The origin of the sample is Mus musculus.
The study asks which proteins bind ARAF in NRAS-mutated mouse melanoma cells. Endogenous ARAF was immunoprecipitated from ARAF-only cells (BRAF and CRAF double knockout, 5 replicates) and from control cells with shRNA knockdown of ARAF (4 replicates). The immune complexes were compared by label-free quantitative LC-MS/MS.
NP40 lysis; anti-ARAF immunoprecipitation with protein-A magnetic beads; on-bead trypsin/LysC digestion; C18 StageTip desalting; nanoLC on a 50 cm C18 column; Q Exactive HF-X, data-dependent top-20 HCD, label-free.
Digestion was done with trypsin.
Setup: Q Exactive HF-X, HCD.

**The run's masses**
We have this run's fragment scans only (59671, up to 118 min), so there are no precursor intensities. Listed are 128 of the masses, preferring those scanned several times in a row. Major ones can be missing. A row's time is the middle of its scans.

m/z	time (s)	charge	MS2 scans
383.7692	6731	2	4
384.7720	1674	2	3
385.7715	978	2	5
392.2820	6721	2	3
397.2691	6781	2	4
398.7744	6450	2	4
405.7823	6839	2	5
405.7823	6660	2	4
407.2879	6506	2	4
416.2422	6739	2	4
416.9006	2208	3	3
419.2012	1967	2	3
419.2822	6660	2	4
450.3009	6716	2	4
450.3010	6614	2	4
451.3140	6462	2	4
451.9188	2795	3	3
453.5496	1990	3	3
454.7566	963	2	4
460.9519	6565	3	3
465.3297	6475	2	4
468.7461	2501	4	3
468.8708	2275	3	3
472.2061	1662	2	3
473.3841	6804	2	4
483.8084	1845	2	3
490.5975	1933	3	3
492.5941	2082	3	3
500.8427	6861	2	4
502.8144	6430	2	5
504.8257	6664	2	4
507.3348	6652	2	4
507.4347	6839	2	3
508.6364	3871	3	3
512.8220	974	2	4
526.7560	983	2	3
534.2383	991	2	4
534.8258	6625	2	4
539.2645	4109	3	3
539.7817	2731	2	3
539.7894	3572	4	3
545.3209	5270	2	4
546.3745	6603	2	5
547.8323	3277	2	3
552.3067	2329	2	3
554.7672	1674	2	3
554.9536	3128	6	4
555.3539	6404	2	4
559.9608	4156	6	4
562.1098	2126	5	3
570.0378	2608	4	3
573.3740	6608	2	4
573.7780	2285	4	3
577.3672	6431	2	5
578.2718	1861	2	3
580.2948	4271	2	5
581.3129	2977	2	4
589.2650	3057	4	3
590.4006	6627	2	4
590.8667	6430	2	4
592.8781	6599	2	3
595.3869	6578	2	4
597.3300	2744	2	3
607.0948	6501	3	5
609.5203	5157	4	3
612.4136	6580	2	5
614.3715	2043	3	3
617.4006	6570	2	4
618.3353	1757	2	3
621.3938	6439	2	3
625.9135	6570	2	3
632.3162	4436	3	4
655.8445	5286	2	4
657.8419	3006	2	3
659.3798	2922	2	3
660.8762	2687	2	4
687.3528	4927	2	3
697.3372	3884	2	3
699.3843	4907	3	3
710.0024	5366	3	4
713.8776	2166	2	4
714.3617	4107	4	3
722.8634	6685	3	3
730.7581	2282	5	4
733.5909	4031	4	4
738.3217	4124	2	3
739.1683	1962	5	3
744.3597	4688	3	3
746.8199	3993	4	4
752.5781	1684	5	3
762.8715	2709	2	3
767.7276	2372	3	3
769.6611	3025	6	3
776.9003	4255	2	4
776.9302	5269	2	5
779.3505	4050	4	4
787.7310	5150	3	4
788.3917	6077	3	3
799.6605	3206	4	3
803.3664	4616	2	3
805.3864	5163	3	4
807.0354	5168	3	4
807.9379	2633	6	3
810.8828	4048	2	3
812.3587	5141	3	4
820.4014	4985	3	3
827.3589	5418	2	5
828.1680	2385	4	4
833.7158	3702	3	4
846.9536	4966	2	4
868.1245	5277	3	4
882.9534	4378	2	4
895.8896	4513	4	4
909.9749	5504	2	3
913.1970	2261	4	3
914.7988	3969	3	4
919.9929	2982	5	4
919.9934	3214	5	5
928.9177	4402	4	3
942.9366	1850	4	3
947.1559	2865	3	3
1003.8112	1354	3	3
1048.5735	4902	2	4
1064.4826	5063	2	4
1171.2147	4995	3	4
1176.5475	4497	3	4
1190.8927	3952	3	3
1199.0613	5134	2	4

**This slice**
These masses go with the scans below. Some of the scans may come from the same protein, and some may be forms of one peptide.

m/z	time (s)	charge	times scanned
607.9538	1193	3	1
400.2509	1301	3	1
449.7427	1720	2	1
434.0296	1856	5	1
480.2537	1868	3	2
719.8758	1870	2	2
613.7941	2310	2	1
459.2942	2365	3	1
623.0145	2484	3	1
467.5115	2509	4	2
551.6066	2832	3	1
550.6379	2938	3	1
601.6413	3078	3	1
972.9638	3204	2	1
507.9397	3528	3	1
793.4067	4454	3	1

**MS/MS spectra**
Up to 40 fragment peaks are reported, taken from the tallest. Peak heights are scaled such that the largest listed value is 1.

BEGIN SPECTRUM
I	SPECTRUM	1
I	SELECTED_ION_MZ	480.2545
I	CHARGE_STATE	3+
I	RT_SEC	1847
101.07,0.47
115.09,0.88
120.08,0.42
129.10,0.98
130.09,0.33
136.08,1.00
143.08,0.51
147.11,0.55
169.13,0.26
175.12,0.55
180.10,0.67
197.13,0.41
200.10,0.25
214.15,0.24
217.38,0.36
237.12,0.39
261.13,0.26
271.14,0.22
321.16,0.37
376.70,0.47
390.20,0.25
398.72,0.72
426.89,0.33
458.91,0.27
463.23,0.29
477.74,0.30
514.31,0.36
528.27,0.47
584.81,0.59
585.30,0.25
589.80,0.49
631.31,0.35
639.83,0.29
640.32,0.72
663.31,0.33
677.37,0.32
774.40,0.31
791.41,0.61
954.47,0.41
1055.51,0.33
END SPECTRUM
Assignment: AAQLTYNYGRGPK 99%
Source protein: Transcriptional repressor NF-X1 (Nfx1, B1AY10)
Ion assignments:
imm. Q: 101.07
a2: 115.09
y1-H2O: 129.10
y1-NH3: 130.09
imm. Y: 136.08
b2: 143.08
y1: 147.11
int(AQ): 200.10
b3: 271.14
y8^2: 477.74
y5: 514.31
y9^2: 528.27
y10^2: 584.81
b6-NH3: 631.31
y11-H2O^2: 639.83
y11-NH3^2: 640.32
y6: 677.37
y7-NH3: 774.40
y7: 791.41
y8: 954.47
y9: 1055.51

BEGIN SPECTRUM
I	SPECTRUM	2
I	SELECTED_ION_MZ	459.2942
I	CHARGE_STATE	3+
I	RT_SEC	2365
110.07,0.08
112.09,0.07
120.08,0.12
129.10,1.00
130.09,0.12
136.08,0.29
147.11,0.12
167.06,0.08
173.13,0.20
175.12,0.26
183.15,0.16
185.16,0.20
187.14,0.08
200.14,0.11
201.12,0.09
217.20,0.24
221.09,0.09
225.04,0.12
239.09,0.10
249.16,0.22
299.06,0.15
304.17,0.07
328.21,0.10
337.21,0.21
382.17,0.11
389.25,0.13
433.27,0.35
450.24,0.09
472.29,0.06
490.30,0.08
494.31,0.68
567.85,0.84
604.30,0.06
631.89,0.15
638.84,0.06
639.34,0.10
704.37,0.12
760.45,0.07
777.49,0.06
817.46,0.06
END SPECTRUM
Assignment: IKFPLPHRVLR 99%
Source protein: Large ribosomal subunit protein eL20 (Rpl18a, P62717)
Ion assignments:
imm. H: 110.07
imm. R-NH3: 112.09
imm. F: 120.08
y1: 175.12
y8^2: 494.31
y9^2: 567.85
y10^2: 631.89
y6: 777.49

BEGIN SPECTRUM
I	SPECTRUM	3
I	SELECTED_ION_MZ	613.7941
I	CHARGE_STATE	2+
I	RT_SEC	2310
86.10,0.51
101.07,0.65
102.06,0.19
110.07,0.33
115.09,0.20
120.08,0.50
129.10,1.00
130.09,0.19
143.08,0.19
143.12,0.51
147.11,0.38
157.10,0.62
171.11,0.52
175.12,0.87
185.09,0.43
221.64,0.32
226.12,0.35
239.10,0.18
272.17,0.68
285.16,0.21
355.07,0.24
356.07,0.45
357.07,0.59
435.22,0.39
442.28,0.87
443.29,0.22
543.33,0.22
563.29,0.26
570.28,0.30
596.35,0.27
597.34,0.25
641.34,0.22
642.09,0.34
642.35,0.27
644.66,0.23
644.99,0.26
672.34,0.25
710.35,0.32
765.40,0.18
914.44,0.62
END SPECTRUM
Assignment: SPQGFFQSSNK 99%
Source protein: Transcriptional repressor NF-X1 (Nfx1, B1AY10)
Ion assignments:
imm. Q: 101.07
imm. F: 120.08
y1-H2O: 129.10
y1-NH3: 130.09
y1: 147.11
a2: 157.10
b2: 185.09
a3: 285.16
y4: 435.22
y10^2: 570.28
y6: 710.35
y8: 914.44

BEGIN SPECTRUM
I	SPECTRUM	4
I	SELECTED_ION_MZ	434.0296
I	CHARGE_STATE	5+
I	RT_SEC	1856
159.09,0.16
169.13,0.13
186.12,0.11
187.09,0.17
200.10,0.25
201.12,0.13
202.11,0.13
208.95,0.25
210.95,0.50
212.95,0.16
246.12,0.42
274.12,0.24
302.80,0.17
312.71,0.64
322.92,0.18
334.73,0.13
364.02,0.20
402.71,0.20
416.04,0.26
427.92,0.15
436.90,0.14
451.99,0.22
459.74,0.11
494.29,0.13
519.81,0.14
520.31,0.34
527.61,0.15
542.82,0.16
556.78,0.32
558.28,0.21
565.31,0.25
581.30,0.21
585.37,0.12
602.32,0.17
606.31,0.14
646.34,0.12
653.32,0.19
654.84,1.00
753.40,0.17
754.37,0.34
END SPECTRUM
Assignment: SWAQLSGKPVGHEGGLRGSSR 90%
Source protein: Protein PRRC2B (Prrc2b, Q7TPM1)
Ion assignments:
imm. W: 159.09
a2: 246.12
b2: 274.12
y13^3: 436.90
y9^2: 459.74
y16^3: 527.61
y11^2: 556.78
y17^3: 565.31
y12^2: 606.31
y13^2: 654.84

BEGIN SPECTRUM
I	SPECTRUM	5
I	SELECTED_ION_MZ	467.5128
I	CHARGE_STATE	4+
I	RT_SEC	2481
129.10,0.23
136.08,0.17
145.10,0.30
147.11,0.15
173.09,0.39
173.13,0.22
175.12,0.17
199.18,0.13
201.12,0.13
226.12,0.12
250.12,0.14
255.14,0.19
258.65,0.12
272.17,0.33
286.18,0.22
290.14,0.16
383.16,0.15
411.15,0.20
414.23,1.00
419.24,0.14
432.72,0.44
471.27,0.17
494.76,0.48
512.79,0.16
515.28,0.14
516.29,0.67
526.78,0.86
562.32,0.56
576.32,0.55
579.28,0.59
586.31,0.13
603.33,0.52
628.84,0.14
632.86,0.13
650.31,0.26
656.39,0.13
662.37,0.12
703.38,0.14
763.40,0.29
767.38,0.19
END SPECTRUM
Assignment: TAVRRQDPQVLSPFPR 99%
Source protein: Transcriptional repressor NF-X1 (Nfx1, B1AY10)
Ion assignments:
a2: 145.10
b2: 173.09
int(LS-CO): 173.13
y1: 175.12
int(LS): 201.12
int(PQ): 226.12
y2-NH3: 255.14
y4^2: 258.65
y2: 272.17
b7^2: 414.23
y3: 419.24
y4: 516.29
b9^2: 526.78
b10^2: 576.32
y5: 603.33
b11^2: 632.86

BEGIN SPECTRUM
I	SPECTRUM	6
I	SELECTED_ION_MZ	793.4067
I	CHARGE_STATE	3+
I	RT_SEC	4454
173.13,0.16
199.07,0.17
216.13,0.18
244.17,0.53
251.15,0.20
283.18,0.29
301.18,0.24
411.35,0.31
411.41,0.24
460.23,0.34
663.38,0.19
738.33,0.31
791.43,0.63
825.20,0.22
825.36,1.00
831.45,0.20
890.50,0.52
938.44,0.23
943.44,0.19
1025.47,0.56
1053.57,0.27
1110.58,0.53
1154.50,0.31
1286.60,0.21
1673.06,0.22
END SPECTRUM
Assignment: IIHDLAQVYGLESISYDSEPK with an M+1 precursor 99%
Source protein: Transcriptional repressor NF-X1 (Nfx1, B1AY10)
Ion assignments:
y2: 244.17
int(IH): 251.15
y4: 460.23
b6: 663.38
y6: 738.33
b7: 791.43
y7: 825.36
b8: 890.50
y8: 938.44
y9: 1025.47
b9: 1053.57
b10: 1110.58
y10: 1154.50

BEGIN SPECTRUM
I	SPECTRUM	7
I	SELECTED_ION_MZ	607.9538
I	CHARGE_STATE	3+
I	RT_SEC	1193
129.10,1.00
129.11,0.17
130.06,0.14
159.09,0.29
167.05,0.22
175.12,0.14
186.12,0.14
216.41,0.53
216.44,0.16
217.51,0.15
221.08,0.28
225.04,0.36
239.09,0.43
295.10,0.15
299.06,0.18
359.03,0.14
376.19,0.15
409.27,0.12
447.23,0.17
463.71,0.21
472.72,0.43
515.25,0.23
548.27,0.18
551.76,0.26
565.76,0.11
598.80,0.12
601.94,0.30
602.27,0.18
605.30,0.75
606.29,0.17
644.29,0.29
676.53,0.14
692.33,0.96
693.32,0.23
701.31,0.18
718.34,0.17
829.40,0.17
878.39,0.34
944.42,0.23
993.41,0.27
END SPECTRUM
Assignment: RTQEEGKDWSGTAGGSR 99%
Source protein: Protein PRRC2B (Prrc2b, Q7TPM1)
Ion assignments:
a1: 129.11
imm. W: 159.09
y1: 175.12
int(GK): 186.12
y4: 376.19
y5: 447.23
b8-H2O^2: 463.71
b8^2: 472.72
b4: 515.25
y6: 548.27
b9^2: 565.76
precursor-H2O^3: 601.94
precursor-NH3^3: 602.27
y7: 605.30
b5: 644.29
y8: 692.33
b6: 701.31
b7: 829.40
y9: 878.39
b8: 944.42
y10: 993.41

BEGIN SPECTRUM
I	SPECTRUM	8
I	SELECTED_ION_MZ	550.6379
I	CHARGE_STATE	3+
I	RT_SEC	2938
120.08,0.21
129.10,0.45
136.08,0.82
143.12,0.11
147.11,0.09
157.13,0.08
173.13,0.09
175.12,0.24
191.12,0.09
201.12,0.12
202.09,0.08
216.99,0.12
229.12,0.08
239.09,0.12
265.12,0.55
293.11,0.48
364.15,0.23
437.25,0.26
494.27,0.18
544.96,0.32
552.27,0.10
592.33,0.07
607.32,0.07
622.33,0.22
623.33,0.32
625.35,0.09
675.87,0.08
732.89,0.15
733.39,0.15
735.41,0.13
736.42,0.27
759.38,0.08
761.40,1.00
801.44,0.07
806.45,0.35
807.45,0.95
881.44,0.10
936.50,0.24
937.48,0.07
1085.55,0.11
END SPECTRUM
Assignment: KGNTLSRDLIDYVR 99%
Source protein: Nucleolar protein 16 (Nop16, Q9CPT5)
Ion assignments:
imm. Y: 136.08
y1: 175.12
y3: 437.25
precursor-NH3^3: 544.96
y4: 552.27
b11^2: 607.32
y10^2: 625.35
y11^2: 675.87
y12^2: 732.89
y12^2 M+1: 733.39
y13^2: 761.40
Probable second peptide in the scan: YEALQTFAR, 2+, precursor 549.78. Ions: b2 293.11, b3 364.15, y4 494.27, y5 622.33, y6 735.41, y7 806.45

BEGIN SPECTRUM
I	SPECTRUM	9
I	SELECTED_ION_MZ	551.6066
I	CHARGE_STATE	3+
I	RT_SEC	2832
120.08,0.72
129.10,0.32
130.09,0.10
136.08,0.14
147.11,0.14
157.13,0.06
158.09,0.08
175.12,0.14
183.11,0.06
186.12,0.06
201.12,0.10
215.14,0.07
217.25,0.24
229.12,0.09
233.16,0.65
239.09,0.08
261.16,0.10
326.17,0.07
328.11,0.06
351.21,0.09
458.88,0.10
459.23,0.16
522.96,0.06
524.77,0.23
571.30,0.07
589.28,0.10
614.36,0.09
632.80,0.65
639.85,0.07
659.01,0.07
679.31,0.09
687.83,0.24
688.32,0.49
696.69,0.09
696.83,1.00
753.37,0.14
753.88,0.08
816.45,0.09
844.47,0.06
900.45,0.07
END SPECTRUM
Assignment: FIQSEMSEAVERAR 99%
Source protein: Protein PRRC2B (Prrc2b, Q7TPM1)
Ion assignments:
imm. F: 120.08
y1-NH3: 158.09
y1: 175.12
int(VE-CO): 201.12
int(VE): 229.12
a2: 233.16
b2: 261.16
y6^2: 351.21
y9^2: 524.77
y10^2: 589.28
y11^2: 632.80
y12-H2O^2: 687.83
y12-NH3^2: 688.32
y12^2: 696.83
y13^2: 753.37
y8-NH3: 900.45

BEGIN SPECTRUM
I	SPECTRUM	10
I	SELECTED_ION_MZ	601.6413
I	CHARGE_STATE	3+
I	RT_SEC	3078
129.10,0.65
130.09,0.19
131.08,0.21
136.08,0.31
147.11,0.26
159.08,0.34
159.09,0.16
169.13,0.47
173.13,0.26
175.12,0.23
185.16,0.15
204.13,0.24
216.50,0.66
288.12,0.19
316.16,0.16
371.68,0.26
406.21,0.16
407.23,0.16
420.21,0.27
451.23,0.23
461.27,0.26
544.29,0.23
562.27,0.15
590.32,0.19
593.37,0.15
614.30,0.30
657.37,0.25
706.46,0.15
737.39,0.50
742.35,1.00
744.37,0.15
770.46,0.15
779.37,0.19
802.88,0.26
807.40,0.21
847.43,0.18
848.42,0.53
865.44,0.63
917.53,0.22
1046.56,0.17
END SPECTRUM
Assignment: LEHAYQPVQFEGSLGK 99%
Source protein: Protein PAT1 homolog 1 (Patl1, Q3TC46)
Ion assignments:
y1-H2O: 129.10
y1-NH3: 130.09
imm. Y: 136.08
y1: 147.11
y2: 204.13
b6^2: 371.68
b7^2: 420.21
b4: 451.23
y5: 461.27
y6: 590.32
b5: 614.30
y7: 737.39
b6: 742.35
y8-H2O: 847.43
y8-NH3: 848.42
y8: 865.44

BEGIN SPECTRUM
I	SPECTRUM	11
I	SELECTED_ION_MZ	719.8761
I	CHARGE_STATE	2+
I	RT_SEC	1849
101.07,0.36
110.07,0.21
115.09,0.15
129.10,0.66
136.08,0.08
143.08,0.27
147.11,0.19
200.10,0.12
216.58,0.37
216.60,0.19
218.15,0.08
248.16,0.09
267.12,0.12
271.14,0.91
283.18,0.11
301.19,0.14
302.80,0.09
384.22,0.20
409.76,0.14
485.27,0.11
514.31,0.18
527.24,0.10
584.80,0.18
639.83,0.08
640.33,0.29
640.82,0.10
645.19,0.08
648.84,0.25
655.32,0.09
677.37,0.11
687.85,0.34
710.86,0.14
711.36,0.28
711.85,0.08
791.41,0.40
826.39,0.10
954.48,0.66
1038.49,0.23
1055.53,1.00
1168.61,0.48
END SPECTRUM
The same neutral mass as scan 1, at another charge and at about the same time. The peaks in common include that scan's b3, y1, y5, y6, y7, y8, y9 and y10^2.
Assignment: AAQLTYNYGRGPK 99%
Source protein: Transcriptional repressor NF-X1 (Nfx1, B1AY10)
Ion assignments:
imm. Q: 101.07
a2: 115.09
y1-H2O: 129.10
imm. Y: 136.08
b2: 143.08
y1: 147.11
int(AQ): 200.10
b3: 271.14
y3-H2O: 283.18
y3: 301.19
b4: 384.22
b5: 485.27
y5: 514.31
y10^2: 584.80
y11-H2O^2: 639.83
y11-NH3^2: 640.33
y11^2: 648.84
y6: 677.37
precursor-NH3^2: 711.36
y7: 791.41
y8: 954.48
y9-NH3: 1038.49
y9: 1055.53
y10: 1168.61

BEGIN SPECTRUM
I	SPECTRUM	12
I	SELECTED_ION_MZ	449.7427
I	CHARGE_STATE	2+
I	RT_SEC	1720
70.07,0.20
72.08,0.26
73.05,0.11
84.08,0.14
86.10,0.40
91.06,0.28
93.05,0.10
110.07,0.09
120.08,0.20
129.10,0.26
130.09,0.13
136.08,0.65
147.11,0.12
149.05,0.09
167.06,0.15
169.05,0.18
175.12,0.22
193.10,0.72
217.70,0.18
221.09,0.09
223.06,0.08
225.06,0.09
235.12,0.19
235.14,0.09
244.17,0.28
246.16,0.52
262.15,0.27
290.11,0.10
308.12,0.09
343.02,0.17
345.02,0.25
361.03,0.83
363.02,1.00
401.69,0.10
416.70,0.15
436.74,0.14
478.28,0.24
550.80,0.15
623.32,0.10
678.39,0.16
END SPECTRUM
Assignment: GYSLPHPK 98%
Source protein: Protein PRRC2B (Prrc2b, Q7TPM1)
Ion assignments:
imm. P: 70.07
imm. K-NH3: 84.08
imm. L/I: 86.10
imm. H: 110.07
y1-H2O: 129.10
y1-NH3: 130.09
imm. Y: 136.08
y1: 147.11
a2: 193.10
b2: 221.09
y2: 244.17
b3-H2O: 290.11
b3: 308.12
y4: 478.28
y6: 678.39

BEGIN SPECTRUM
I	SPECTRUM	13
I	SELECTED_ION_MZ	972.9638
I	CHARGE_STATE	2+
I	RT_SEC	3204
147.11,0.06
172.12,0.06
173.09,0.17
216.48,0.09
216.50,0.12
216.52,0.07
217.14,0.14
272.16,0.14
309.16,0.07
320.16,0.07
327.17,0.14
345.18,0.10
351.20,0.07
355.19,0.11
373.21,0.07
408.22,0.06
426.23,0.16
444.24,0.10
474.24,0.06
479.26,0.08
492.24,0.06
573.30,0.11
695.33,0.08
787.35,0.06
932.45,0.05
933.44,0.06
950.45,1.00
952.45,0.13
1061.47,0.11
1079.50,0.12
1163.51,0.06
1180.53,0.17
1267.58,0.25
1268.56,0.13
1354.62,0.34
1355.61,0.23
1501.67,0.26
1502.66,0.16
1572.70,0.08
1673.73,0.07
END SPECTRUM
Assignment: TAVTAFSSTEPGTSEQGFK 99%
Source protein: Protein PRRC2B (Prrc2b, Q7TPM1)
Ion assignments:
y1: 147.11
b2: 173.09
b3: 272.16
int(TAF): 320.16
y3: 351.20
b4-H2O: 355.19
b4: 373.21
b5-H2O: 426.23
b5: 444.24
y4: 479.26
b6-H2O: 573.30
y6: 695.33
y9-H2O: 932.45
y9-NH3: 933.44
y9: 950.45
y10-H2O: 1061.47
y10: 1079.50
y11-NH3: 1163.51
y11: 1180.53
y12: 1267.58
y13: 1354.62
y14: 1501.67
y15: 1572.70

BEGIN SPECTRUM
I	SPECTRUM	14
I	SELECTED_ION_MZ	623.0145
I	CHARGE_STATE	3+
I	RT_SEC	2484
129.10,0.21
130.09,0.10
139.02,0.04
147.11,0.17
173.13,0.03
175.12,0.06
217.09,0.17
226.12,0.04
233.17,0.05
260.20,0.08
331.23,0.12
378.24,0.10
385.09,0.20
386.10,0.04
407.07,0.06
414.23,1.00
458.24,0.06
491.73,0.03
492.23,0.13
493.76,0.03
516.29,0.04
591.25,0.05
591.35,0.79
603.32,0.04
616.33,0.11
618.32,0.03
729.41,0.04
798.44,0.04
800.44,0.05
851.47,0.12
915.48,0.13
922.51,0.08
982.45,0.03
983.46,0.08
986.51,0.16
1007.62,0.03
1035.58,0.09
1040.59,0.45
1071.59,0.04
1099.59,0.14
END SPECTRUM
Same neutral mass as scan 5, in a different charge state and at about the same time. Recurring here: that scan's b7^2, y1, y4 and y5.
Assignment: TAVRRQDPQVLSPFPR 90%
Source protein: Transcriptional repressor NF-X1 (Nfx1, B1AY10)
Ion assignments:
y1: 175.12
b7^2: 414.23
y4: 516.29
y5: 603.32
b14^2: 798.44
y9: 1040.59
Probable second peptide in the scan: VRM[+15.9949]NVLADALK, 2+, precursor 623.35. Ions: y1 147.11, y2 260.20, y3 331.23, b8 915.48, b9 986.51, b10 1099.59

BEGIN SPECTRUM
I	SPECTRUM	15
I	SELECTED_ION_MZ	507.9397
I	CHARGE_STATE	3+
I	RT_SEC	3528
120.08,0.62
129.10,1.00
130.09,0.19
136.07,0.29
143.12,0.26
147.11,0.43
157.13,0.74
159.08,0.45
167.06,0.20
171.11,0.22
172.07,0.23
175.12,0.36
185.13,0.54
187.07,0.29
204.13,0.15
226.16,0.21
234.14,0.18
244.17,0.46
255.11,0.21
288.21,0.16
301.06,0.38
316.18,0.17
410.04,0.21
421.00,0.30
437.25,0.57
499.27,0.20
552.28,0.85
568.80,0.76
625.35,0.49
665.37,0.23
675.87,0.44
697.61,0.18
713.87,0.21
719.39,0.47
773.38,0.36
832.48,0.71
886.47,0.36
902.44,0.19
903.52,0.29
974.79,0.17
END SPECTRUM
Against scan 8, the neutral mass is about 128.09 Da lighter. The peaks in common include scan 8's y1, y3, y4, y10^2 and y11^2.
Assignment: GNTLSRDLIDYVR 99%
Source protein: Nucleolar protein 16 (Nop16, Q9CPT5)
Ion assignments:
imm. Y: 136.07
b2: 172.07
y1: 175.12
b3-H2O: 255.11
y3: 437.25
y4: 552.28
y9^2: 568.80
y10^2: 625.35
y11^2: 675.87

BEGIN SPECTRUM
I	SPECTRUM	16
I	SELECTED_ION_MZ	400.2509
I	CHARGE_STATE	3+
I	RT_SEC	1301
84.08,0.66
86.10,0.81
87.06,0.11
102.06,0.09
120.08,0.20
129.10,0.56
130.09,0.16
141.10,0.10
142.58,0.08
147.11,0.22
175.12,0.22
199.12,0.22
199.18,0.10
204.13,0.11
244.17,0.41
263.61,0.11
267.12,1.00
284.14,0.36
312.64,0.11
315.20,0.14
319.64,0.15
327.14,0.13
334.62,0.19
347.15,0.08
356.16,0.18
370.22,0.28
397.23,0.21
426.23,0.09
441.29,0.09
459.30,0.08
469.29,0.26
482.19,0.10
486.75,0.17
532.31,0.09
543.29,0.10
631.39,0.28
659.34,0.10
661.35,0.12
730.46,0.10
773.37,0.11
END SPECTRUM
Assignment: RNVVVTAVRGK 99%
Source protein: Transcriptional repressor NF-X1 (Nfx1, B1AY10)
Ion assignments:
imm. K-NH3: 84.08
imm. N: 87.06
y1-H2O: 129.10
y1-NH3: 130.09
y1: 147.11
y2: 204.13
b3: 370.22
y4-H2O: 441.29
y4: 459.30
b4: 469.29
y6: 631.39
y7: 730.46

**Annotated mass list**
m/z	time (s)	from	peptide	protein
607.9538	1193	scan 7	RTQEEGKDWSGTAGGSR	Prrc2b
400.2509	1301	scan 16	RNVVVTAVRGK	Nfx1
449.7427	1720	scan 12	GYSLPHPK	Prrc2b
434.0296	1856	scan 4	SWAQLSGKPVGHEGGLRGSSR	Prrc2b
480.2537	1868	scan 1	AAQLTYNYGRGPK	Nfx1
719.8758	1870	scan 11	AAQLTYNYGRGPK	Nfx1
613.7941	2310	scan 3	SPQGFFQSSNK	Nfx1
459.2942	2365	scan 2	IKFPLPHRVLR	Rpl18a
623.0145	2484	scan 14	TAVRRQDPQVLSPFPR	Nfx1
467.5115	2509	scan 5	TAVRRQDPQVLSPFPR	Nfx1
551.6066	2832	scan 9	FIQSEMSEAVERAR	Prrc2b
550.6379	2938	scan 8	KGNTLSRDLIDYVR	Nop16
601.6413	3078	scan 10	LEHAYQPVQFEGSLGK	Patl1
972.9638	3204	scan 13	TAVTAFSSTEPGTSEQGFK	Prrc2b
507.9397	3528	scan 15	GNTLSRDLIDYVR	Nop16
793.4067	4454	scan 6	IIHDLAQVYGLESISYDSEPK with an M+1 precursor	Nfx1

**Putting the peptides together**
- Scans 1, 3, 5, 6, 11, 14 and 16: 5 peptides of Transcriptional repressor NF-X1 (Nfx1, B1AY10). These scans cover residues 81-91, 168-180, 309-324 and 1027-1058 of its 1114 residues.
- Scans 4, 7, 9, 12 and 13: 5 peptides of Protein PRRC2B (Prrc2b, Q7TPM1). These scans cover residues 143-163, 426-442, 493-506, 773-780 and 963-981 of its 1486 residues.
- Scans 8 and 15: 2 peptides of Nucleolar protein 16 (Nop16, Q9CPT5). These scans cover residues 107-120 of its 178 residues.